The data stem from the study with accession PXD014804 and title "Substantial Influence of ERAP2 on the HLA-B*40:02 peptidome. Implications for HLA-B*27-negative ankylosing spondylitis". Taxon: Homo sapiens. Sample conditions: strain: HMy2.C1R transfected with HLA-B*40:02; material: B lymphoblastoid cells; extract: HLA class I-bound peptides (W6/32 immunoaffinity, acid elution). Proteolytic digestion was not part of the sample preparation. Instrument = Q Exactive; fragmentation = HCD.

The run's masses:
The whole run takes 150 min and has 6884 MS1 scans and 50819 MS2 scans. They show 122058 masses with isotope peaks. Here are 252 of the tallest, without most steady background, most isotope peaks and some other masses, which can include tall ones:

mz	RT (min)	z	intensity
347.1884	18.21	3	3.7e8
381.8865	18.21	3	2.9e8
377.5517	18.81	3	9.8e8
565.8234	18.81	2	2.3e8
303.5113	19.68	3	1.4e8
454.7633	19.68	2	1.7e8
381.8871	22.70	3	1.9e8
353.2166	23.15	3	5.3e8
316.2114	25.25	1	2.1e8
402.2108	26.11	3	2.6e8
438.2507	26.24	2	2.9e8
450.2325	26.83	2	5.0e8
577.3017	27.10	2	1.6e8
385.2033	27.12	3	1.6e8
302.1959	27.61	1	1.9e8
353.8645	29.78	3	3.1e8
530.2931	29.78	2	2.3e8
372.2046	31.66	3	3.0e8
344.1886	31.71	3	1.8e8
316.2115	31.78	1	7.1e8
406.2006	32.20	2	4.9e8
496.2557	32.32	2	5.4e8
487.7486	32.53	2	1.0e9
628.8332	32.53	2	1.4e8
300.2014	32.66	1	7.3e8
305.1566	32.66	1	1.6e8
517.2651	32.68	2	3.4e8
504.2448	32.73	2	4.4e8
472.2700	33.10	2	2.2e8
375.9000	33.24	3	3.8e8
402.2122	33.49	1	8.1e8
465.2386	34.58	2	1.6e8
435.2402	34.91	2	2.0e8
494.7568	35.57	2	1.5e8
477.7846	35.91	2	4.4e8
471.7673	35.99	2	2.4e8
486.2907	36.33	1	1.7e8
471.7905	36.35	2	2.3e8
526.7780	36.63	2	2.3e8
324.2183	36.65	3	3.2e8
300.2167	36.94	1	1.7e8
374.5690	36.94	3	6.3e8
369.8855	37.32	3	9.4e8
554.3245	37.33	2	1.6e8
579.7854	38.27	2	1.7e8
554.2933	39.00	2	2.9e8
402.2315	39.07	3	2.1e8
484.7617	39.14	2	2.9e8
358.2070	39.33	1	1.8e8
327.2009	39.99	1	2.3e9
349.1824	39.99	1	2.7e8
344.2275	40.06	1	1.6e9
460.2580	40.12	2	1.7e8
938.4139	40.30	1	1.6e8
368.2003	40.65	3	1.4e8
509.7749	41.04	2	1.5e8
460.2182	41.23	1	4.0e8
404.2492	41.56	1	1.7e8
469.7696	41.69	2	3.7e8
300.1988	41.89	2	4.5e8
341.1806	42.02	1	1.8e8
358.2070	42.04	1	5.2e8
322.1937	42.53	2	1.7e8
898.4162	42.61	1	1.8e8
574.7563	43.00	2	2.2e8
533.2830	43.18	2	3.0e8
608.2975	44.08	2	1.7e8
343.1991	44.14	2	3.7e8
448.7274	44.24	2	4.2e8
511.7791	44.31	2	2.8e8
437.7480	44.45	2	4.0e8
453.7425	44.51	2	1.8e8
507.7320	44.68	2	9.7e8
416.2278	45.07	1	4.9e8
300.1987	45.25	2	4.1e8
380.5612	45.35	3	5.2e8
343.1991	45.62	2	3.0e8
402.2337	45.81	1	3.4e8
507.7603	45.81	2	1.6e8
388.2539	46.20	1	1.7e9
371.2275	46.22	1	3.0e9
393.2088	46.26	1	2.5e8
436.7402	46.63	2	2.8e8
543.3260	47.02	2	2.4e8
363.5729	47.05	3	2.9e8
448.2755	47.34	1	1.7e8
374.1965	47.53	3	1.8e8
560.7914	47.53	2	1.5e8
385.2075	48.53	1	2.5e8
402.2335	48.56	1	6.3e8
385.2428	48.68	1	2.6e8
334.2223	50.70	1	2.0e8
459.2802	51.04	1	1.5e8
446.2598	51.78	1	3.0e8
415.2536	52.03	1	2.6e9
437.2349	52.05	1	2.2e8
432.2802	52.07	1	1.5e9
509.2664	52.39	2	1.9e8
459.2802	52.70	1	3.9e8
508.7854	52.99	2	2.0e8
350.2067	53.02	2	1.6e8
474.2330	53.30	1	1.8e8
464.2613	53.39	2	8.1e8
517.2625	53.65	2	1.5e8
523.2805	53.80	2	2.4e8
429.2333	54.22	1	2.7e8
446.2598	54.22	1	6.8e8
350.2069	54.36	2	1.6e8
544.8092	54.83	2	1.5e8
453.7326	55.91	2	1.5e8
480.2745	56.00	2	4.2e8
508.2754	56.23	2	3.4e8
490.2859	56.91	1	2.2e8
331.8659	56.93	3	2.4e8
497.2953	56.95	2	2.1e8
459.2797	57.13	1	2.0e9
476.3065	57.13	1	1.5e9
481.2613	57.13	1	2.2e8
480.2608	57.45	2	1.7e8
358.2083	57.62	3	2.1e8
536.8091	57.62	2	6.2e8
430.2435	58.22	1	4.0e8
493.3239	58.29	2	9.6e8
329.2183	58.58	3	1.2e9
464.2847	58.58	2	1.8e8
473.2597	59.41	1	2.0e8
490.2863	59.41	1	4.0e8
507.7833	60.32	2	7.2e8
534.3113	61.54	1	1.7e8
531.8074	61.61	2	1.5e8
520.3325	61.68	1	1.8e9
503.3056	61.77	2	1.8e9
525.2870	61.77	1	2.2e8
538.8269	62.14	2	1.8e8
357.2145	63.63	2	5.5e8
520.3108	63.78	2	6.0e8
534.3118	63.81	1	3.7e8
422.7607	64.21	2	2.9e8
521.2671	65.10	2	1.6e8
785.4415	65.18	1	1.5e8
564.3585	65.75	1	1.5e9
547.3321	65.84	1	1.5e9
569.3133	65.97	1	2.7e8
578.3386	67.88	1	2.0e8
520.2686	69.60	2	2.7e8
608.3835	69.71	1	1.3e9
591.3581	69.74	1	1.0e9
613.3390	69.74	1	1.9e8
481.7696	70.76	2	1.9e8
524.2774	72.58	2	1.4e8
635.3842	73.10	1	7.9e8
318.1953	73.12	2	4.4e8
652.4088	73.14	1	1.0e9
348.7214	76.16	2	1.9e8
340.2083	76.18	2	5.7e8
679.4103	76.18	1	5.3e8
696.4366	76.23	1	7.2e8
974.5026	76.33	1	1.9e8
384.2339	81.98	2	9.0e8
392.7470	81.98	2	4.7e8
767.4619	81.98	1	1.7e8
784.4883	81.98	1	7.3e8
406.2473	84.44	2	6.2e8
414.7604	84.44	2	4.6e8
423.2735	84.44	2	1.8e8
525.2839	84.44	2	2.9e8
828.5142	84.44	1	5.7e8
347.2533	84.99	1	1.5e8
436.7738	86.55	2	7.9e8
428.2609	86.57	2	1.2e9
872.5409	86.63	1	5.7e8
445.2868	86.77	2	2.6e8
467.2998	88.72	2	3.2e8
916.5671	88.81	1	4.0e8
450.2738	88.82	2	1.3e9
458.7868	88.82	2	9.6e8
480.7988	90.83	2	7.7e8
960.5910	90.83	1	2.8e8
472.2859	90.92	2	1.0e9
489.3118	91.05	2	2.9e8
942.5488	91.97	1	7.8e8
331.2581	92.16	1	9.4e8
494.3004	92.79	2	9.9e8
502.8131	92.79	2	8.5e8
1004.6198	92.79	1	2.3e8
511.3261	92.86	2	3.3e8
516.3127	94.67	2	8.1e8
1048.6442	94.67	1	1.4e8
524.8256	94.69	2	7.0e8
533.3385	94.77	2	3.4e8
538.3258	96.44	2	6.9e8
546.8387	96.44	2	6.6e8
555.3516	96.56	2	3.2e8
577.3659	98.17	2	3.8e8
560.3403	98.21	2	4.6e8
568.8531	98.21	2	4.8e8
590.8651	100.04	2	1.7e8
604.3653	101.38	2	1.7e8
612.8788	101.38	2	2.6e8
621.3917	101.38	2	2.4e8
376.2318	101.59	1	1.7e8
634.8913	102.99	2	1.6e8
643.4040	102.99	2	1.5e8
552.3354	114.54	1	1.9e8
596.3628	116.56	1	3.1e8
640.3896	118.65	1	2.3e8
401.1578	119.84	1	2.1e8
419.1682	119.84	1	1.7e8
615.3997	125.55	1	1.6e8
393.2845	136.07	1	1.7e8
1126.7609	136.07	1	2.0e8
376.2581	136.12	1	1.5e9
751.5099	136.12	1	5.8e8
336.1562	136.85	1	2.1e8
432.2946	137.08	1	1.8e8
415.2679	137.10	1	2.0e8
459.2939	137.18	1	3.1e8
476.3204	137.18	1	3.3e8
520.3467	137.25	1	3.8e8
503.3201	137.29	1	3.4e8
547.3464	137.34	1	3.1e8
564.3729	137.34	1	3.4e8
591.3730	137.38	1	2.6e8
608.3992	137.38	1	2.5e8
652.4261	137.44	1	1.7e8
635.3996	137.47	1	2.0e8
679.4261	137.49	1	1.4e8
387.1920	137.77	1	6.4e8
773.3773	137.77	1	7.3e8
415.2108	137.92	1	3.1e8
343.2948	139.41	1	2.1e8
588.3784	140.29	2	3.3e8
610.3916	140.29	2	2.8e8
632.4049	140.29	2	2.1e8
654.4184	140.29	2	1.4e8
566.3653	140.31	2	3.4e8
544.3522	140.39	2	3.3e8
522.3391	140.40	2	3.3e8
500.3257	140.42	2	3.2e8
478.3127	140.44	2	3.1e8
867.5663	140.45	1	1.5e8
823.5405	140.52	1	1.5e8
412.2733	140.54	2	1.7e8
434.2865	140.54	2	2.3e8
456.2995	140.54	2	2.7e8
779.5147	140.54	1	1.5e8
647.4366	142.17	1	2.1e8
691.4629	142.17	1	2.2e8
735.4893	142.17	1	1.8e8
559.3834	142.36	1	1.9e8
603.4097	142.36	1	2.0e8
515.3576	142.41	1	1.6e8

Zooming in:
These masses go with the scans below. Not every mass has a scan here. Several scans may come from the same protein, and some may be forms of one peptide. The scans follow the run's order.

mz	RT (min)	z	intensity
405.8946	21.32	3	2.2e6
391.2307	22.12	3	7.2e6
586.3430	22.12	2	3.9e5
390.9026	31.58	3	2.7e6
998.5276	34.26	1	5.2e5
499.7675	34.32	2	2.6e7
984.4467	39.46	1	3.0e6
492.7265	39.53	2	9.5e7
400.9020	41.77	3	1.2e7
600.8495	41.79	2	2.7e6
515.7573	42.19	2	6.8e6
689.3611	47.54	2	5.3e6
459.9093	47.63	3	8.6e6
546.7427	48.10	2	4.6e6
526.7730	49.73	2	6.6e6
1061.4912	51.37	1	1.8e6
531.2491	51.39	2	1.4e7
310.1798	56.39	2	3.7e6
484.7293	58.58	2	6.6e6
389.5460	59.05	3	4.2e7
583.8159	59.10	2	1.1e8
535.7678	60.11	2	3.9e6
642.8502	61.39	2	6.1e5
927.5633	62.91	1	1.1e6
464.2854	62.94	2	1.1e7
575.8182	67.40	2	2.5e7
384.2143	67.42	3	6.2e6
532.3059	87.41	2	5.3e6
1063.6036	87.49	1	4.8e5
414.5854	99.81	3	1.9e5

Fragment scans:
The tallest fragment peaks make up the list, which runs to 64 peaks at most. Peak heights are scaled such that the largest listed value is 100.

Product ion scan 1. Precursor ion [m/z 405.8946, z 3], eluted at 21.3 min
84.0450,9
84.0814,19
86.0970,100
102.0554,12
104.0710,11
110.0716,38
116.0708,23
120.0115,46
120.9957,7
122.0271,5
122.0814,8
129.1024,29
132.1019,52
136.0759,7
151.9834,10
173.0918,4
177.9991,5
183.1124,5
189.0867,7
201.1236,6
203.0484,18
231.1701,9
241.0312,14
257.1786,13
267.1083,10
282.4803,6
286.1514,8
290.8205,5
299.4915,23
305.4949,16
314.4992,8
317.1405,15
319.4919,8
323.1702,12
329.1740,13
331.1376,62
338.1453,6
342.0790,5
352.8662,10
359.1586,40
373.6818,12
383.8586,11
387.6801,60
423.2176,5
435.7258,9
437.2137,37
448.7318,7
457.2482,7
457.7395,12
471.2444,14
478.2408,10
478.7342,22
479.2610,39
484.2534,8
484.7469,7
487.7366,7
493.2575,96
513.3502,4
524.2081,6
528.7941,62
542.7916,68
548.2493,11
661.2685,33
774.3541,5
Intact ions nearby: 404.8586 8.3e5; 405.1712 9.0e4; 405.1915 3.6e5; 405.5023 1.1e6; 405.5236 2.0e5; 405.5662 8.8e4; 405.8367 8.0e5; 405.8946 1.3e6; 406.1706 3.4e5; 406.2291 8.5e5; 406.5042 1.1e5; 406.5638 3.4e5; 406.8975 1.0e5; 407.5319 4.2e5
Best candidate: REHRPHTAVL
Conf.: firm
Fragment ions:
132.1019,y1
231.1701,y2
286.1514,b2
457.7395,b7^2
493.2575,b8^2
542.7916,b9^2
448.7318,b7-H2O^2
484.2534,b8-H2O^2
484.7469,b8-NH3^2
84.0450,imm. E-H2O
86.0970,imm. L/I
102.0554,imm. E
110.0716,imm. H

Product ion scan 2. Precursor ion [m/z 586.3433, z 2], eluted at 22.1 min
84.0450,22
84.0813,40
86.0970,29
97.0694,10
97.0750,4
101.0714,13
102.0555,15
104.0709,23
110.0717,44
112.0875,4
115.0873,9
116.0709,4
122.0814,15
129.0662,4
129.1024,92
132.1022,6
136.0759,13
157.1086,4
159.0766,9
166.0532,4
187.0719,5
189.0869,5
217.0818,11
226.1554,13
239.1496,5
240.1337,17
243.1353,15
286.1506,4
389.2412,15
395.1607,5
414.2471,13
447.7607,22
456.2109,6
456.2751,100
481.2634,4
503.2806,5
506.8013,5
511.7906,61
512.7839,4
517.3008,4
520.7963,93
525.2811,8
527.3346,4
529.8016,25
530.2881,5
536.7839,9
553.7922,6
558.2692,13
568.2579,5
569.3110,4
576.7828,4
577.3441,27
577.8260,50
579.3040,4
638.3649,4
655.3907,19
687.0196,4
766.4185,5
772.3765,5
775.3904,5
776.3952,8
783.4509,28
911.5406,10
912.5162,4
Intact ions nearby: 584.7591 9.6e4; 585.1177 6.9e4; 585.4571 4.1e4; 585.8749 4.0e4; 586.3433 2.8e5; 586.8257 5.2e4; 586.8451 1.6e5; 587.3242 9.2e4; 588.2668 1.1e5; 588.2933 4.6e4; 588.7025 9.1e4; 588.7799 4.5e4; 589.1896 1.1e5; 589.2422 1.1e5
Best candidate: REKLQQKEL
Conf.: firm
Fragment ions:
132.1022,y1
389.2412,y3
517.3008,y4
286.1506,b2
414.2471,b3
527.3346,b4
655.3907,b5
783.4509,b6
911.5406,b7
456.2751,b7^2
520.7963,b8^2
243.1353,y2-H2O
638.3649,b5-NH3
766.4185,b6-NH3
447.7607,b7-NH3^2
511.7906,b8-H2O^2
577.3441,p-H2O^2
577.8260,p-NH3^2
84.0450,imm. E-H2O
84.0813,imm. K-NH3
86.0970,imm. L/I
101.0714,imm. Q
102.0555,imm. E
112.0875,imm. R-NH3

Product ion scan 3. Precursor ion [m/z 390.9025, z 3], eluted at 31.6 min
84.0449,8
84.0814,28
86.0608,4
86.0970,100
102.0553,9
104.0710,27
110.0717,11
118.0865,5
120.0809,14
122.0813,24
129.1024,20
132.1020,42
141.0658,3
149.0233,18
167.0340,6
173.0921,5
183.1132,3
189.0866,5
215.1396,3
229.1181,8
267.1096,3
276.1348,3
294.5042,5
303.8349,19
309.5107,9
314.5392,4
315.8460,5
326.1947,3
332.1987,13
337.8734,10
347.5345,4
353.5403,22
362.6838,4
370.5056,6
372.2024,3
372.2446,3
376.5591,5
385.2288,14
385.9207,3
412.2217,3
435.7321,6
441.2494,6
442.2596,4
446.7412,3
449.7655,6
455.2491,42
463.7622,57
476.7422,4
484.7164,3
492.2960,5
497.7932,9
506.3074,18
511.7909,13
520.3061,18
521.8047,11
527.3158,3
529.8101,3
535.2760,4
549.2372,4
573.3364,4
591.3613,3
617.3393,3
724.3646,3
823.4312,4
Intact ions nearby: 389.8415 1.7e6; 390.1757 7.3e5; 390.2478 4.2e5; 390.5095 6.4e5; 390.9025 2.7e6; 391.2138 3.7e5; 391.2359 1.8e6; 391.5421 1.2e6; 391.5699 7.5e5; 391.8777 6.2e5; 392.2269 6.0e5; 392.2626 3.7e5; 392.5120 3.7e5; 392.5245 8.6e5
Best candidate: no peptide assigned

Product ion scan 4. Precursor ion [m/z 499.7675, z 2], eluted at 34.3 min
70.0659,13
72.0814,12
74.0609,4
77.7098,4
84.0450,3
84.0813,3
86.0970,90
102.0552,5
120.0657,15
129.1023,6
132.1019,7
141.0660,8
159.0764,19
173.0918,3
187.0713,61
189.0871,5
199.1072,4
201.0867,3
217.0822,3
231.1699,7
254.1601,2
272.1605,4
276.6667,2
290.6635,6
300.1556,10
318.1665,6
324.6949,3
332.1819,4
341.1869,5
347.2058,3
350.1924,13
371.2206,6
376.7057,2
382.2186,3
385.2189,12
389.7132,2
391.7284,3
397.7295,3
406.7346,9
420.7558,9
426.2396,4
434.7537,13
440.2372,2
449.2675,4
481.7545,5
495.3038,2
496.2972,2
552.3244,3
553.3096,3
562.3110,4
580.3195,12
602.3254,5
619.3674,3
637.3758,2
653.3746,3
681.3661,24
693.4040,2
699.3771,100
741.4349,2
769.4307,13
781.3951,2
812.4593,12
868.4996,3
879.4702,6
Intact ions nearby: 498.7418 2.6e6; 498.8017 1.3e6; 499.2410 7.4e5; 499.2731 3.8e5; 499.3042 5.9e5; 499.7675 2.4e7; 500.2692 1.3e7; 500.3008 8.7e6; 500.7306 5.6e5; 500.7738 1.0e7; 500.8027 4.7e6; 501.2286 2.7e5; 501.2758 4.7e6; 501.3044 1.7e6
Best candidate: GELPRQPTT
Conf.: firm
Fragment ions:
120.0657,y1
318.1665,y3
602.3254,y5
699.3771,y6
350.1924,y6^2
812.4593,y7
406.7346,y7^2
187.0713,b2
300.1556,b3
553.3096,b5
681.3661,b6
341.1869,b6^2
389.7132,b7^2
879.4702,b8
440.2372,b8^2
102.0552,y1-H2O
397.7295,y7-H2O^2
332.1819,b6-H2O^2
159.0764,a2
272.1605,a3
653.3746,a6
199.1072,internal PT
254.1601,internal PR
382.2186,internal PRQ
495.3038,internal LPRQ
580.3195,internal PRQPT
70.0659,imm. P
74.0609,imm. T
84.0450,imm. E-H2O
86.0970,imm. L/I

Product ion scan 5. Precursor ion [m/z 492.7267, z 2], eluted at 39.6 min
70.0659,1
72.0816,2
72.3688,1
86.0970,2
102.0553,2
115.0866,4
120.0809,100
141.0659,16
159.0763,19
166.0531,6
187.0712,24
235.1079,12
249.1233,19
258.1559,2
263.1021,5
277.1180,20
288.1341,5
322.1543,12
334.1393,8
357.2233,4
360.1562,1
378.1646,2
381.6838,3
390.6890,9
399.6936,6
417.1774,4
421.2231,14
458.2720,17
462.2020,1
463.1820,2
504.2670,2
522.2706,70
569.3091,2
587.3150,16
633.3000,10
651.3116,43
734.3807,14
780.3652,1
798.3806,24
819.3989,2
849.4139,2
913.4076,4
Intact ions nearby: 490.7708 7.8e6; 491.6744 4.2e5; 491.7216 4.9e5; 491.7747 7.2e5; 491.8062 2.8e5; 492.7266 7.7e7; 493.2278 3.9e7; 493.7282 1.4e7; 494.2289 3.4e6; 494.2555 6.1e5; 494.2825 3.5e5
Best candidate: ADFETVRM(ox)
Conf.: firm
Fragment ions:
166.0531,y1
322.1543,y2
421.2231,y3
522.2706,y4
651.3116,y5
798.3806,y6
399.6936,y6^2
913.4076,y7
187.0712,b2
334.1393,b3
463.1820,b4
819.3989,b7
258.1559,y2-CH4SO
357.2233,y3-CH4SO
458.2720,y4-CH4SO
587.3150,y5-CH4SO
633.3000,y5-H2O
734.3807,y6-CH4SO
780.3652,y6-H2O
390.6890,y6-H2O^2
849.4139,y7-CH4SO
159.0763,a2
235.1079,internal DF-CO
249.1233,internal FE-CO
263.1021,internal DF
277.1180,internal FE
360.1562,internal FET-H2O
378.1646,internal FET
72.0816,imm. V
102.0553,imm. E
120.0809,imm. F

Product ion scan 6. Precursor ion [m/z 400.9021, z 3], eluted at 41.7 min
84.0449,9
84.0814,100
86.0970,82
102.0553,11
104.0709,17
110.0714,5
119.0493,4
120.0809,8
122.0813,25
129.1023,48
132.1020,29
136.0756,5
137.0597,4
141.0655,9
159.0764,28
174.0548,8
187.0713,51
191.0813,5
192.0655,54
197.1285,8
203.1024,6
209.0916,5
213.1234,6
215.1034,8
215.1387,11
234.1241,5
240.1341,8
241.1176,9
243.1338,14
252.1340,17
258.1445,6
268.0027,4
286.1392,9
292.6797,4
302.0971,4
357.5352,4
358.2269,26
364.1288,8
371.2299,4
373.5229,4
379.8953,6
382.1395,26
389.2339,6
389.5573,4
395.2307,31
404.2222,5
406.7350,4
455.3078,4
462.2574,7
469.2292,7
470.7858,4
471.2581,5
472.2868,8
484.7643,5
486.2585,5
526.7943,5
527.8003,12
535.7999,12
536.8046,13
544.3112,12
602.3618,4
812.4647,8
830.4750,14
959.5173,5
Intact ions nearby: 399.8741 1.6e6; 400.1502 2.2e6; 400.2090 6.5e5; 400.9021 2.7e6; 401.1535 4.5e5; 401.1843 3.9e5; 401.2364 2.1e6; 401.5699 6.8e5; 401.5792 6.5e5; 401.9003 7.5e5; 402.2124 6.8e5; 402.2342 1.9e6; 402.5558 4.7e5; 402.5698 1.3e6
Best candidate: KEIDGRLKEL
Conf.: firm
Fragment ions:
132.1020,y1
358.2269,y6^2
830.4750,y7
472.2868,y8^2
536.8046,y9^2
258.1445,b2
371.2299,b3
486.2585,b4
812.4647,b7
406.7350,b7^2
470.7858,b8^2
243.1338,y2-H2O
527.8003,y9-H2O^2
240.1341,b2-H2O
241.1176,b2-NH3
469.2292,b4-NH3
526.7943,b9-NH3^2
395.2307,p-NH3^3
286.1392,internal IDG
455.3078,internal GRLK
84.0449,imm. E-H2O
84.0814,imm. K-NH3
86.0970,imm. L/I
102.0553,imm. E

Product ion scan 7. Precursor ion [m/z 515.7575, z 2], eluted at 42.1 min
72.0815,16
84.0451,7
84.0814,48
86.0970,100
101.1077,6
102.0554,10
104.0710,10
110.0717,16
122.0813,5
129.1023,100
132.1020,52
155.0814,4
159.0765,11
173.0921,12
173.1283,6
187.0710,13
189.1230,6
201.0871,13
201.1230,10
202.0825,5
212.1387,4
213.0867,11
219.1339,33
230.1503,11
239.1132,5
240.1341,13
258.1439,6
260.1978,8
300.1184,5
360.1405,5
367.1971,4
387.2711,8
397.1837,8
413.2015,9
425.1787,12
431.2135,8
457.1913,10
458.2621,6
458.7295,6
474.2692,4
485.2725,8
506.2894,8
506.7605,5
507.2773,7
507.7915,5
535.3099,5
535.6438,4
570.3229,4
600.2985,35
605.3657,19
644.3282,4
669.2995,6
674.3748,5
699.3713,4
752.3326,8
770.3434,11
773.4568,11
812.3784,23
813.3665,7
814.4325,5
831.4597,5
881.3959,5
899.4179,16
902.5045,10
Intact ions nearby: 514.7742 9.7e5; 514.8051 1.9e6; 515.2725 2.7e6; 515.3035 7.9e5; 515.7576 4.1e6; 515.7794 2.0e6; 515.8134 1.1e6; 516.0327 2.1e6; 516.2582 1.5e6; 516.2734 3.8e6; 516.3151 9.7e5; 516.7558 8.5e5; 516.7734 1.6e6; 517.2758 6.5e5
Best candidate: KEQVDPDSL
Conf.: firm
Fragment ions:
132.1020,y1
219.1339,y2
431.2135,y4
258.1439,b2
485.2725,b4
600.2985,b5
812.3784,b7
899.4179,b8
201.1230,y2-H2O
413.2015,y4-H2O
240.1341,b2-H2O
881.3959,b8-H2O
101.1077,a1
230.1503,a2
213.0867,internal DP
300.1184,internal PDS
72.0815,imm. V
84.0451,imm. E-H2O
84.0814,imm. K-NH3
86.0970,imm. L/I
102.0554,imm. E
Likely interfering peptide: GETHPFTKL [z=2] - b2 187.0710, y2 260.1978, b4 425.1787, y5 605.3657, b6 669.2995, b7 770.3434

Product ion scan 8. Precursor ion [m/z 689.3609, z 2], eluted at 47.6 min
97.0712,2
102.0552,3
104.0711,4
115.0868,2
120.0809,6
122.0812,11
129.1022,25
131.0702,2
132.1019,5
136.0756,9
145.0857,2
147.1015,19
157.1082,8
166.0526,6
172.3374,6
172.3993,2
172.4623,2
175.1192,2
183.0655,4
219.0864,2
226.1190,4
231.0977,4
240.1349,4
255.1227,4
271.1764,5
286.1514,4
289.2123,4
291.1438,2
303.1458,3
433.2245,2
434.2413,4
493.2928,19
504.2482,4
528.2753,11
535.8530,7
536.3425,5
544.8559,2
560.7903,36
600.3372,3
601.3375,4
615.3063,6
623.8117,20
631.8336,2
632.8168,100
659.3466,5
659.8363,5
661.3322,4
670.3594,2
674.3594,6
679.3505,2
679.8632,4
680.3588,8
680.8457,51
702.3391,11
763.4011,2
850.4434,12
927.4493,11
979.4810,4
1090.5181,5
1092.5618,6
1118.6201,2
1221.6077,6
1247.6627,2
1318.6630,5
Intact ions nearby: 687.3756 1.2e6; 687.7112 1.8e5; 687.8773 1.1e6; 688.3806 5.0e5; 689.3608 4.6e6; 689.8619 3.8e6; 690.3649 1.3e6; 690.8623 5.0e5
Best candidate: REIESSPQYRL
Conf.: firm
Fragment ions:
132.1019,y1
763.4011,y6
850.4434,y7
979.4810,y8
1092.5618,y9
1221.6077,y10
286.1514,b2
528.2753,b4
615.3063,b5
702.3391,b6
927.4493,b8
1090.5181,b9
623.8117,b10^2
271.1764,y2-NH3
434.2413,y3-NH3
659.3466,y5-NH3
680.3588,p-H2O^2
680.8457,p-NH3^2
102.0552,imm. E
136.0756,imm. Y

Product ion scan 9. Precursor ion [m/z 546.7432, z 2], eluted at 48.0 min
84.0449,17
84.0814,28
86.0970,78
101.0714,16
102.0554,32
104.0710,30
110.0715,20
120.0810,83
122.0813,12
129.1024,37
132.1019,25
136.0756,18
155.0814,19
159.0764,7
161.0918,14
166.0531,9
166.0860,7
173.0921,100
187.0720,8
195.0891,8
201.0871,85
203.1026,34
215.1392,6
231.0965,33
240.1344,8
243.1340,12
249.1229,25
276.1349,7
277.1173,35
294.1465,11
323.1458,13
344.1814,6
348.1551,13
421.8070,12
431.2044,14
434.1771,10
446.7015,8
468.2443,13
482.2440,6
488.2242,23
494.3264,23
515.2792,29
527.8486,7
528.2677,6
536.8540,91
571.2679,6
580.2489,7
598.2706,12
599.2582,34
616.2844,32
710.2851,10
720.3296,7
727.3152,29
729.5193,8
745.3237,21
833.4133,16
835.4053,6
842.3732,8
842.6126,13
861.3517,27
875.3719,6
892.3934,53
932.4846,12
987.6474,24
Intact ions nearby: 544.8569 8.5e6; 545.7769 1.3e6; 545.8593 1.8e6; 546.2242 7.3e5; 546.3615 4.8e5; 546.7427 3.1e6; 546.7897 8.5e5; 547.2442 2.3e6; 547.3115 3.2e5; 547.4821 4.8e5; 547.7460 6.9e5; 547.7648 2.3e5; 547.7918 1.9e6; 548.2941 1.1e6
Best candidate: AEFEQGHQF
Conf.: firm
Fragment ions:
166.0860,y1
294.1465,y2
431.2044,y3
488.2242,y4
616.2844,y5
745.3237,y6
892.3934,y7
446.7015,y7^2
201.0871,b2
348.1551,b3
276.1349,y2-H2O
277.1173,y2-NH3
599.2582,y5-NH3
727.3152,y6-H2O
875.3719,y7-NH3
173.0921,a2
195.0891,internal GH
323.1458,internal QGH
84.0449,imm. E-H2O
101.0714,imm. Q
102.0554,imm. E
110.0715,imm. H
120.0810,imm. F

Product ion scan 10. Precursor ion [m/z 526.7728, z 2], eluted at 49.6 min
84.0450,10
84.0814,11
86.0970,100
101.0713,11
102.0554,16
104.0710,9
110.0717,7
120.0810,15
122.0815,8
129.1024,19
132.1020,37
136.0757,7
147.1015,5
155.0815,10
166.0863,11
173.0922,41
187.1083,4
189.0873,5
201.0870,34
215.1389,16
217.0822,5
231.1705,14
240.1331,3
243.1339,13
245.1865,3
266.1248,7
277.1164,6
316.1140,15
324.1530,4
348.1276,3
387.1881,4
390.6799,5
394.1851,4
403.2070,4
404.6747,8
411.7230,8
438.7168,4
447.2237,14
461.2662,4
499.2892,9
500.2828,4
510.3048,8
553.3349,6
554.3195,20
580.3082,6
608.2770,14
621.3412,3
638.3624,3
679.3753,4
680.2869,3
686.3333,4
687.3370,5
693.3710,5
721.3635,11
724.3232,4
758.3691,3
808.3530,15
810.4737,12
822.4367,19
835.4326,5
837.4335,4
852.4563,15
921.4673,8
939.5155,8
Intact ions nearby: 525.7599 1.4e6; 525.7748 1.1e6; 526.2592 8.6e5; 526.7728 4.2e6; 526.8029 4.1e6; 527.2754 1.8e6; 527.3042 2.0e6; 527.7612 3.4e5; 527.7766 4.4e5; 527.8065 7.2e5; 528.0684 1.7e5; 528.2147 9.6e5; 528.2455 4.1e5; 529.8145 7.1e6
Best candidate: AEDVQHQIL
Conf.: firm
Fragment ions:
132.1020,y1
245.1865,y2
510.3048,y4
638.3624,y5
852.4563,y7
201.0870,b2
316.1140,b3
808.3530,b7
621.3412,y5-NH3
835.4326,y7-NH3
173.0922,a2
266.1248,internal QH
394.1851,internal QHQ
84.0450,imm. E-H2O
86.0970,imm. L/I
101.0713,imm. Q
102.0554,imm. E
110.0717,imm. H

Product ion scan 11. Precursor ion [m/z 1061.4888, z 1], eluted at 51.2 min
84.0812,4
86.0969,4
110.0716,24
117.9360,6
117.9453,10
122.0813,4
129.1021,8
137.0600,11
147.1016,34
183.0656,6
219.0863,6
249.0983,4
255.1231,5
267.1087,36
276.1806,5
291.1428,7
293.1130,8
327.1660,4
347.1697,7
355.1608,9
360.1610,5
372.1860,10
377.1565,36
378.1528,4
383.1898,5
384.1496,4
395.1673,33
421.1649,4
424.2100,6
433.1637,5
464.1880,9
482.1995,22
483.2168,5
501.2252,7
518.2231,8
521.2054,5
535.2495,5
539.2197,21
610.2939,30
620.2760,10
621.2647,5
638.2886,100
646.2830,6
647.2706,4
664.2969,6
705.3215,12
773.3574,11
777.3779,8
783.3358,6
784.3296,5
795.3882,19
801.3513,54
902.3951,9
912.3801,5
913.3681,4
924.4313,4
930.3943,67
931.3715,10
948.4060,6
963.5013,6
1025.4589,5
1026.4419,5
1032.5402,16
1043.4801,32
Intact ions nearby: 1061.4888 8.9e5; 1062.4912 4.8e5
Best candidate: HEQSGVYEL
Conf.: firm
Fragment ions:
424.2100,y3
795.3882,y7
924.4313,y8
267.1087,b2
395.1673,b3
482.1995,b4
539.2197,b5
638.2886,b6
801.3513,b7
930.3943,b8
777.3779,y7-H2O
464.1880,b4-H2O
521.2054,b5-H2O
620.2760,b6-H2O
621.2647,b6-NH3
783.3358,b7-H2O
784.3296,b7-NH3
912.3801,b8-H2O
913.3681,b8-NH3
610.2939,a6
773.3574,a7
902.3951,a8
1043.4801,p-H2O
293.1130,internal YE
372.1860,internal QSGV
86.0969,imm. L/I
110.0716,imm. H

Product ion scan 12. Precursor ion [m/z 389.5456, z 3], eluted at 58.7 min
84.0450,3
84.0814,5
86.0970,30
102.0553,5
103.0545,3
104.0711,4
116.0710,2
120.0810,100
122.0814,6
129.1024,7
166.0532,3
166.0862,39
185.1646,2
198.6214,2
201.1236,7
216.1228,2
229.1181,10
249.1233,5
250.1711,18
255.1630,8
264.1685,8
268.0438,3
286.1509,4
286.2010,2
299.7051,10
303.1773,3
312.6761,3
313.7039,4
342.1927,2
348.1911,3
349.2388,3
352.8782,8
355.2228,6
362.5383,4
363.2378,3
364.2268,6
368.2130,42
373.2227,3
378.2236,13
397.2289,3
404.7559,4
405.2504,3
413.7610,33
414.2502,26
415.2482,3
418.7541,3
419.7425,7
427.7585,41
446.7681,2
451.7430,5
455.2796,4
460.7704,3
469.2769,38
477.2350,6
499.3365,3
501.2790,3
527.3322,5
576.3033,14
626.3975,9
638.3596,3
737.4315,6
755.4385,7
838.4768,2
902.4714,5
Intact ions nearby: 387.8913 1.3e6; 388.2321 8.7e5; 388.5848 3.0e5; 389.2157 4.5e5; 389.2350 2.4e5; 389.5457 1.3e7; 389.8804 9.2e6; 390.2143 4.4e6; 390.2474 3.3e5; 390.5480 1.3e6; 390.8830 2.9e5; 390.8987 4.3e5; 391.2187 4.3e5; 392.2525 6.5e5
Best candidate: REKIVEVM(ox)F
Conf.: firm
Fragment ions:
166.0862,y1
286.1509,b2
414.2502,b3
527.3322,b4
264.1685,b4^2
626.3975,b5
313.7039,b5^2
755.4385,b6
378.2236,b6^2
427.7585,b7^2
501.2790,b8^2
249.1233,y2-CH4SO
348.1911,y3-CH4SO
477.2350,y4-CH4SO
576.3033,y5-CH4SO
198.6214,b3-H2O^2
255.1630,b4-H2O^2
737.4315,b6-H2O
418.7541,b7-H2O^2
499.3365,a4
368.2130,p-CH4SO^3
201.1236,internal VE-CO
229.1181,internal VE
84.0450,imm. E-H2O
84.0814,imm. K-NH3
86.0970,imm. L/I
102.0553,imm. E
120.0810,imm. F

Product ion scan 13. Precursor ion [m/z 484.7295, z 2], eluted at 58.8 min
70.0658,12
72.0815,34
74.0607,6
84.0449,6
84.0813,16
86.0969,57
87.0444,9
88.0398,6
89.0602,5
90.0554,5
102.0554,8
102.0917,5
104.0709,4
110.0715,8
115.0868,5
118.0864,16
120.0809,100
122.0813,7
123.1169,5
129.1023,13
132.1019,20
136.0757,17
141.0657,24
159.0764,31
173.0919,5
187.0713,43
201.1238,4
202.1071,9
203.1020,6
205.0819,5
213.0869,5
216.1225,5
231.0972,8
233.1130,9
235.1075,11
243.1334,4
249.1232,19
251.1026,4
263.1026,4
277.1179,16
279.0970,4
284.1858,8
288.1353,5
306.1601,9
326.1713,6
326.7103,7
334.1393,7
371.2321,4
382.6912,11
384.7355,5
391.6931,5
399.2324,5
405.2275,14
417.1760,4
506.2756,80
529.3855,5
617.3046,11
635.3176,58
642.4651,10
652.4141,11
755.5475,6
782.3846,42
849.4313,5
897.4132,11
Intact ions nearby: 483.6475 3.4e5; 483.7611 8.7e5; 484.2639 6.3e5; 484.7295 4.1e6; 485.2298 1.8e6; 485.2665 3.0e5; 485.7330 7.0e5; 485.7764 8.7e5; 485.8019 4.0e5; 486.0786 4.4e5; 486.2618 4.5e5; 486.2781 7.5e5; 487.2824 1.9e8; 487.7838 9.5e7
Against scan 5, the neutral mass is about 15.99 Da lighter. The peaks in common include scan 5's b2 and b3. Shifted by that mass: scan 5's y2 to 306.1601, y3 to 405.2275, y4 to 506.2756, y5 to 635.3176, y6 to 782.3846.
Best candidate: ADFETVRM
Conf.: firm
Fragment ions:
306.1601,y2
405.2275,y3
506.2756,y4
635.3176,y5
782.3846,y6
391.6931,y6^2
897.4132,y7
187.0713,b2
334.1393,b3
617.3046,y5-H2O
382.6912,y6-H2O^2
159.0764,a2
201.1238,internal TV
203.1020,internal ET-CO
213.0869,internal ET-H2O
231.0972,internal ET
235.1075,internal DF-CO
249.1232,internal FE-CO
263.1026,internal DF
277.1179,internal FE
72.0815,imm. V
74.0607,imm. T
84.0449,imm. E-H2O
88.0398,imm. D
102.0554,imm. E
120.0809,imm. F

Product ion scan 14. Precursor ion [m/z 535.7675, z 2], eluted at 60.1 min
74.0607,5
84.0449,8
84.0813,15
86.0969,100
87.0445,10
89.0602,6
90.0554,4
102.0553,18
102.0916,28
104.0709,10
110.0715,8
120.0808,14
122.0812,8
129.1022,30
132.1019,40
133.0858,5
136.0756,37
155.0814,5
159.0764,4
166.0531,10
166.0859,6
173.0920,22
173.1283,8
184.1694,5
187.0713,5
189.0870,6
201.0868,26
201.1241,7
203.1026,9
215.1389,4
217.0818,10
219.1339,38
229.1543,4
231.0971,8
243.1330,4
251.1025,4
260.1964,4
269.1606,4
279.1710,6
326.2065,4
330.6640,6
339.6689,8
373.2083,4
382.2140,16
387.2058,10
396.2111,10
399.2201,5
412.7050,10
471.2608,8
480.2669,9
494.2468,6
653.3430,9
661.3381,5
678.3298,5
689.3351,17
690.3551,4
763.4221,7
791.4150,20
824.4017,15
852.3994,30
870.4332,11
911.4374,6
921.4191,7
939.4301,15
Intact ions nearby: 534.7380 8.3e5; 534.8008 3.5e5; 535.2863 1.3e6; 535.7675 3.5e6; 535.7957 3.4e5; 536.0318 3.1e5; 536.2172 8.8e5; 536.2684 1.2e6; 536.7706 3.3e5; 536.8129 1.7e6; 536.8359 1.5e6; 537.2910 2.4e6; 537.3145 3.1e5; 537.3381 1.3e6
Best candidate: AEFRGGAYSL
Conf.: good
Fragment ions:
132.1019,y1
219.1339,y2
201.0868,b2
689.3351,b7
852.3994,b8
939.4301,b9
201.1241,y2-H2O
921.4191,b9-H2O
173.0920,a2
661.3381,a7
824.4017,a8
911.4374,a9
251.1025,internal YS
84.0449,imm. E-H2O
86.0969,imm. L/I
102.0553,imm. E
120.0808,imm. F
136.0756,imm. Y

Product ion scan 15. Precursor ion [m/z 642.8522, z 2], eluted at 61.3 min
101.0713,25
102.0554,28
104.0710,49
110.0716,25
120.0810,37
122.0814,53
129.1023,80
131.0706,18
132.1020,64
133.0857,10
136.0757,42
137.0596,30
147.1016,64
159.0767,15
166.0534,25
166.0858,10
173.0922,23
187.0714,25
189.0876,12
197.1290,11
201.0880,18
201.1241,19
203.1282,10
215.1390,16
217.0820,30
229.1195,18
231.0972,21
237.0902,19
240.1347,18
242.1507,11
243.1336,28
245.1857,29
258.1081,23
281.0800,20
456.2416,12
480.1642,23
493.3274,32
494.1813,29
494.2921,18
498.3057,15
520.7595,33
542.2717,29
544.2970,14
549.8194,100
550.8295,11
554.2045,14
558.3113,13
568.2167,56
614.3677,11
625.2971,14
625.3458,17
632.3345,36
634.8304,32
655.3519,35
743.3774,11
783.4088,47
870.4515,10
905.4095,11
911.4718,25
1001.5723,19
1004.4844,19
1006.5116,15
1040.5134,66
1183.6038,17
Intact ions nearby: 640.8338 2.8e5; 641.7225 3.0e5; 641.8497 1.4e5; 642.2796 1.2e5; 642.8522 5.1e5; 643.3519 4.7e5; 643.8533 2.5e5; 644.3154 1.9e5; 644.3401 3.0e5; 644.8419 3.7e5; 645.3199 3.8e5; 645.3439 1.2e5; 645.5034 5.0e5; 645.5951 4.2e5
Best candidate: REQQLQQELL
Conf.: good
Fragment ions:
132.1020,y1
245.1857,y2
542.2717,b4
655.3519,b5
783.4088,b6
911.4718,b7
456.2416,b7^2
1040.5134,b8
520.7595,b8^2
101.0713,imm. Q
102.0554,imm. E

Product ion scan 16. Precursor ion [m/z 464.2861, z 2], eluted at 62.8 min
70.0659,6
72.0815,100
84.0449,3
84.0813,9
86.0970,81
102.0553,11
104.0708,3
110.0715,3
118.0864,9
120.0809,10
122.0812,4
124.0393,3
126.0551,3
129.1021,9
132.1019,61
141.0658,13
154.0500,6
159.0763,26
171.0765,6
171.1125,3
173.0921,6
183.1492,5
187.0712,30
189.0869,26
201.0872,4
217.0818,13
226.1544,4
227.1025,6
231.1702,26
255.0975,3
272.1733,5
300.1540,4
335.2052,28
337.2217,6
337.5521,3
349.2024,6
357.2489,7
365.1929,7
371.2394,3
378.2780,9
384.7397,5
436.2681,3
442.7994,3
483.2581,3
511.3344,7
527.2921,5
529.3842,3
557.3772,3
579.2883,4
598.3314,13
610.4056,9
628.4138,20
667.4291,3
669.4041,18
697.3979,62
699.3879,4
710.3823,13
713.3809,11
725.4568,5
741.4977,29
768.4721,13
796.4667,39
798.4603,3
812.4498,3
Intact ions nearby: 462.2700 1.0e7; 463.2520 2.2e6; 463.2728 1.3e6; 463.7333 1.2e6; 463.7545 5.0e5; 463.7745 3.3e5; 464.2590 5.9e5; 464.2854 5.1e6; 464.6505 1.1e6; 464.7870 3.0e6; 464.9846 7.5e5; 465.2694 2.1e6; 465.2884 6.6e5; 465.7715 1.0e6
Best candidate: GELARAVVL
Conf.: firm
Fragment ions:
132.1019,y1
231.1702,y2
557.3772,y5
628.4138,y6
741.4977,y7
187.0712,b2
300.1540,b3
527.2921,b5
598.3314,b6
697.3979,b7
349.2024,b7^2
796.4667,b8
159.0763,a2
669.4041,a7
768.4721,a8
171.1125,internal AV
72.0815,imm. V
84.0449,imm. E-H2O
86.0970,imm. L/I
102.0553,imm. E

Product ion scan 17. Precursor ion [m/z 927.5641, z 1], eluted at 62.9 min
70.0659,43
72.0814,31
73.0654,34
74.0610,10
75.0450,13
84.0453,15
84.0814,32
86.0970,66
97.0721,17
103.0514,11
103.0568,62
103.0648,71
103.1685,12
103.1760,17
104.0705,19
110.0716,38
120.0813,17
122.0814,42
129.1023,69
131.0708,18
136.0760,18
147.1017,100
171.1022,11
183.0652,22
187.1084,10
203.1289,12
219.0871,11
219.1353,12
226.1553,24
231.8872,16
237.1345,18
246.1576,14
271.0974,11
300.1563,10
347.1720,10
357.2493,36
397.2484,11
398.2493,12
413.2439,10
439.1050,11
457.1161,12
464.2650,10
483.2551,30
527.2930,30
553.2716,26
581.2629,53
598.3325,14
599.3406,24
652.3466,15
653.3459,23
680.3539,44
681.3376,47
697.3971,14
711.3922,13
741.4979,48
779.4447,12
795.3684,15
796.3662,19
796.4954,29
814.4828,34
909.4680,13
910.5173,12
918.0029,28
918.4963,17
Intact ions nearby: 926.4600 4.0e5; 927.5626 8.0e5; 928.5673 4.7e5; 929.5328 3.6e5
Same neutral mass as scan 16, in a different charge state and at about the same time. The peaks in common include that scan's b3, b5, b6, b7 and y7.
Best candidate: GELARAVVL
Conf.: good
Fragment ions:
741.4979,y7
300.1563,b3
527.2930,b5
598.3325,b6
697.3971,b7
779.4447,b8-NH3
72.0814,imm. V
84.0453,imm. E-H2O
86.0970,imm. L/I

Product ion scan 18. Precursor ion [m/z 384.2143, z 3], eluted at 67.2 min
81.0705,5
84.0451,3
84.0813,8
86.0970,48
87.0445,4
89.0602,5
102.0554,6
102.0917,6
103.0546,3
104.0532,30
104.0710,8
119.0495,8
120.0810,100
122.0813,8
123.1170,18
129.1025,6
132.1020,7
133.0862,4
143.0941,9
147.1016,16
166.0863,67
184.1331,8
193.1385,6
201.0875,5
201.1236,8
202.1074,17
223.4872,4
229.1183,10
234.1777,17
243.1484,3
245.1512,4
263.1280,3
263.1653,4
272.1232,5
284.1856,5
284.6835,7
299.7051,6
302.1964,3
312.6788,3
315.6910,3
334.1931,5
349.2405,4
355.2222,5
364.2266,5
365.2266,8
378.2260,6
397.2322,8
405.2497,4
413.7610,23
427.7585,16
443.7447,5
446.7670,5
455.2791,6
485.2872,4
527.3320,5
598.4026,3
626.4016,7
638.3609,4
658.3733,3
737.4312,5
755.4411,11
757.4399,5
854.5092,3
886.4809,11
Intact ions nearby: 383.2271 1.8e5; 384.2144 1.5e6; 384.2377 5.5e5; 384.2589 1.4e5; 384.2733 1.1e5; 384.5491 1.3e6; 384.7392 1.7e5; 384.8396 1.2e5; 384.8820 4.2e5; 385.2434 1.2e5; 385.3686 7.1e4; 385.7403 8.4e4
Relative to scan 12, this peptide measures about 15.99 Da lighter. Recurring here: scan 12's b4, b5, b6, b6^2, b7^2 and y1.
Best candidate: REKIVEVMF
Conf.: firm
Fragment ions:
166.0863,y1
527.3320,b4
626.4016,b5
755.4411,b6
378.2260,b6^2
854.5092,b7
427.7585,b7^2
737.4312,b6-H2O
598.4026,a5
201.1236,internal VE-CO
229.1183,internal VE
84.0451,imm. E-H2O
84.0813,imm. K-NH3
86.0970,imm. L/I
102.0554,imm. E
104.0532,imm. M
120.0810,imm. F

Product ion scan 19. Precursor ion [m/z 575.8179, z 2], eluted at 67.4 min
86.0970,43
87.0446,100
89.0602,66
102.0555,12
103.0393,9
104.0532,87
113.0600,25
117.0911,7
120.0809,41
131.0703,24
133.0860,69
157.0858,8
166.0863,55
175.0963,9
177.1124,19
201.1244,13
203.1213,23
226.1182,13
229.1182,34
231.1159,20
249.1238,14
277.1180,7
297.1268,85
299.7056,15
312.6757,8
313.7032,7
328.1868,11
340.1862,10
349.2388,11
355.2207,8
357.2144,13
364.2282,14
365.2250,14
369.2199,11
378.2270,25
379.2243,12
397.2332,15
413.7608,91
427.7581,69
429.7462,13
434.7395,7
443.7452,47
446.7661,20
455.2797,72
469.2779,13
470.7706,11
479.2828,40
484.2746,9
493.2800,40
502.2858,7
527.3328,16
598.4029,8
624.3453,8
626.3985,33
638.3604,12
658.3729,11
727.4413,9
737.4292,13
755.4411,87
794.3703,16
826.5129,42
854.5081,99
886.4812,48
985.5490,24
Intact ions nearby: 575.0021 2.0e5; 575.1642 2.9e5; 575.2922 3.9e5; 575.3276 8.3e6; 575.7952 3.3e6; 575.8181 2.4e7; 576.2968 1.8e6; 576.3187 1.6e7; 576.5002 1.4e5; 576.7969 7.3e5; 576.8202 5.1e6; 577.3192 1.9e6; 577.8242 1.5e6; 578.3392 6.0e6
The same neutral mass as scan 18, at another charge and at about the same time. Shared peaks include that scan's b4, b5, b6, b6^2, b7, b7^2 and y1.
Best candidate: REKIVEVMF
Conf.: firm
Fragment ions:
166.0863,y1
297.1268,y2
527.3328,b4
626.3985,b5
313.7032,b5^2
755.4411,b6
378.2270,b6^2
854.5081,b7
427.7581,b7^2
985.5490,b8
493.2800,b8^2
737.4292,b6-H2O
369.2199,b6-H2O^2
484.2746,b8-H2O^2
598.4029,a5
727.4413,a6
826.5129,a7
201.1244,internal VE-CO
203.1213,internal VM-CO
229.1182,internal VE
231.1159,internal VM
328.1868,internal VEV
86.0970,imm. L/I
102.0555,imm. E
104.0532,imm. M
120.0809,imm. F

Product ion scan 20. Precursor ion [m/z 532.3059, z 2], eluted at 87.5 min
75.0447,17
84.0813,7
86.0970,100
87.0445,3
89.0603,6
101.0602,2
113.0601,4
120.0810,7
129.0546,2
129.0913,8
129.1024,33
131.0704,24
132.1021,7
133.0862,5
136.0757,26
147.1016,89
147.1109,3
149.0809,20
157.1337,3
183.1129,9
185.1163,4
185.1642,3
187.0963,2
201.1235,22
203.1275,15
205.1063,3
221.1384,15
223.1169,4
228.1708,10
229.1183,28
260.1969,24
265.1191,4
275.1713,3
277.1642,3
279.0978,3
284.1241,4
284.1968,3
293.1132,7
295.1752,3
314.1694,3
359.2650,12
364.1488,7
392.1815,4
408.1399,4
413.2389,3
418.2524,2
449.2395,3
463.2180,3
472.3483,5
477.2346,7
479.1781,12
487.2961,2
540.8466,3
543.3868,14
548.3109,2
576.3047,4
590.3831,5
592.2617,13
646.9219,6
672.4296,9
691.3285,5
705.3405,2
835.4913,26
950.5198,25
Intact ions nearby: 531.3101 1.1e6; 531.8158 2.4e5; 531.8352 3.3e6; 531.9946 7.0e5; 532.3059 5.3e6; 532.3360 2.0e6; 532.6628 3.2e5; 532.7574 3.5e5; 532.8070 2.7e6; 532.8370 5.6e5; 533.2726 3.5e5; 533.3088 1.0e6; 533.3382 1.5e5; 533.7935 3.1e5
Best candidate: IDYEAIVKL
Conf.: firm
Fragment ions:
132.1021,y1
260.1969,y2
359.2650,y3
472.3483,y4
543.3868,y5
672.4296,y6
835.4913,y7
418.2524,y7^2
950.5198,y8
229.1183,b2
392.1815,b3
592.2617,b5
705.3405,b6
201.1235,a2
228.1708,internal VK
265.1191,internal YE-CO
279.0978,internal DY
284.1968,internal AIV
293.1132,internal YE
314.1694,internal EAI
364.1488,internal YEA
408.1399,internal DYE
413.2389,internal EAIV
477.2346,internal YEAI
479.1781,internal DYEA
84.0813,imm. K-NH3
86.0970,imm. L/I
136.0757,imm. Y

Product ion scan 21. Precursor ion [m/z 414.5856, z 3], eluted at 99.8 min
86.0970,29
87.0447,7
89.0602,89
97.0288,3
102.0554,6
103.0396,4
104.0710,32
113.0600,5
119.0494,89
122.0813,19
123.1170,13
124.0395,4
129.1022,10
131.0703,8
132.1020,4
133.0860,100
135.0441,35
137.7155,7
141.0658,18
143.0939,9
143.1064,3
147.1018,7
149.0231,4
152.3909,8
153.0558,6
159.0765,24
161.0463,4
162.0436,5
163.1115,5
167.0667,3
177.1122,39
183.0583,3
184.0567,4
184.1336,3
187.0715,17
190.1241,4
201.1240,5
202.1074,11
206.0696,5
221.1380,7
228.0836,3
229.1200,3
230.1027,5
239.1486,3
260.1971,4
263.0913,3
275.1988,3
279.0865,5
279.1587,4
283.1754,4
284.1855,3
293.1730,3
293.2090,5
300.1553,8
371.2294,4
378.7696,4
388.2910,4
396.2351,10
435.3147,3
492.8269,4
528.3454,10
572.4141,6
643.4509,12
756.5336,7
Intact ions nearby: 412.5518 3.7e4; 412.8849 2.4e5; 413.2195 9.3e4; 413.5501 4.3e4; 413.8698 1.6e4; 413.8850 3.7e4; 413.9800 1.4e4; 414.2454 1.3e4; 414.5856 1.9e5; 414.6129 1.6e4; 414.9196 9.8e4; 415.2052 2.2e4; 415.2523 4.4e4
Best candidate: GEADILAALKKL
Conf.: firm
Fragment ions:
132.1020,y1
260.1971,y2
388.2910,y3
572.4141,y5
643.4509,y6
756.5336,y7
378.7696,y7^2
435.3147,y8^2
492.8269,y9^2
528.3454,y10^2
187.0715,b2
159.0765,a2
86.0970,imm. L/I
102.0554,imm. E

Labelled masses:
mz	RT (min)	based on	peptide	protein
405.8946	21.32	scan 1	REHRPHTAVL	TRIM26
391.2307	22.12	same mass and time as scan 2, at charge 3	REKLQQKEL	HMMR
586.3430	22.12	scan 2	REKLQQKEL	HMMR
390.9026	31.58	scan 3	not assigned	-
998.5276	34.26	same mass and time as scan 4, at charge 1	GELPRQPTT	HDAC5
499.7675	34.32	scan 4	GELPRQPTT	HDAC5
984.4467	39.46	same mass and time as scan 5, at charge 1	ADFETVRM(ox)	ACTR2
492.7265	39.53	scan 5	ADFETVRM(ox)	ACTR2
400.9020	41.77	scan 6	KEIDGRLKEL	PSMC6
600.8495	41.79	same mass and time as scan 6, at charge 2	KEIDGRLKEL	PSMC6
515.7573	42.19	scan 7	KEQVDPDSL	SLFN13
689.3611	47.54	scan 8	REIESSPQYRL	ATXN2L
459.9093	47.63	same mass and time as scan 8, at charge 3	REIESSPQYRL	ATXN2L
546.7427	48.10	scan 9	AEFEQGHQF	TRIM26
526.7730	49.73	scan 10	AEDVQHQIL	HMMR
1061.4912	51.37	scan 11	HEQSGVYEL	ANGPTL6
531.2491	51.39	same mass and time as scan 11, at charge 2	HEQSGVYEL	ANGPTL6
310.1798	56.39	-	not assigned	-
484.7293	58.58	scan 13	ADFETVRM	ACTR2
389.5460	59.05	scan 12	REKIVEVM(ox)F	ACTR2
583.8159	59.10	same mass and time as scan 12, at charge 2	REKIVEVM(ox)F	ACTR2
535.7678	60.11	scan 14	AEFRGGAYSL	ANGPTL6
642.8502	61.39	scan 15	REQQLQQELL	HDAC5 (or a close relative)
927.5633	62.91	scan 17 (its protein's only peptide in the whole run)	GELARAVVL	DUSP2 (rests on one peptide)
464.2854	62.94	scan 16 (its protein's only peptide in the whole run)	GELARAVVL	DUSP2 (rests on one peptide)
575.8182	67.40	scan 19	REKIVEVMF	ACTR2
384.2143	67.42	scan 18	REKIVEVMF	ACTR2
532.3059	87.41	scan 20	IDYEAIVKL	PSMC6
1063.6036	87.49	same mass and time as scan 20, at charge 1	IDYEAIVKL	PSMC6
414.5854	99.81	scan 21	GEADILAALKKL	TRIM26

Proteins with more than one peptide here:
- Scans 1, 9 and 21: 3 peptides of Tripartite motif-containing protein 26 (TRIM26, Q12899). These scans cover residues 128-137, 170-181 and 190-198 of its 539 residues.
- Scans 2 and 10: 2 peptides of Hyaluronan mediated motility receptor (HMMR, O75330). These scans cover residues 332-340 and 491-499 of its 724 residues.
- Scans 4 and 15: 2 peptides of Histone deacetylase 5 (HDAC5, Q9UQL6). These scans cover residues 72-81 and 539-547 of its 1122 residues. 1 of the peptides could also come from a close relative.
- Scans 5, 12, 13, 18 and 19: 2 peptides of Actin-related protein 2 (ACTR2, P61160). These scans cover residues 120-128 and 208-215 of its 394 residues.
- Scans 6 and 20: 2 peptides of 26S proteasome regulatory subunit 10B (PSMC6, P62333). These scans cover residues 20-29 and 326-334 of its 389 residues.
- Scans 11 and 14: 2 peptides of Angiopoietin-related protein 6 (ANGPTL6, Q8NI99). These scans cover residues 268-276 and 449-458 of its 470 residues.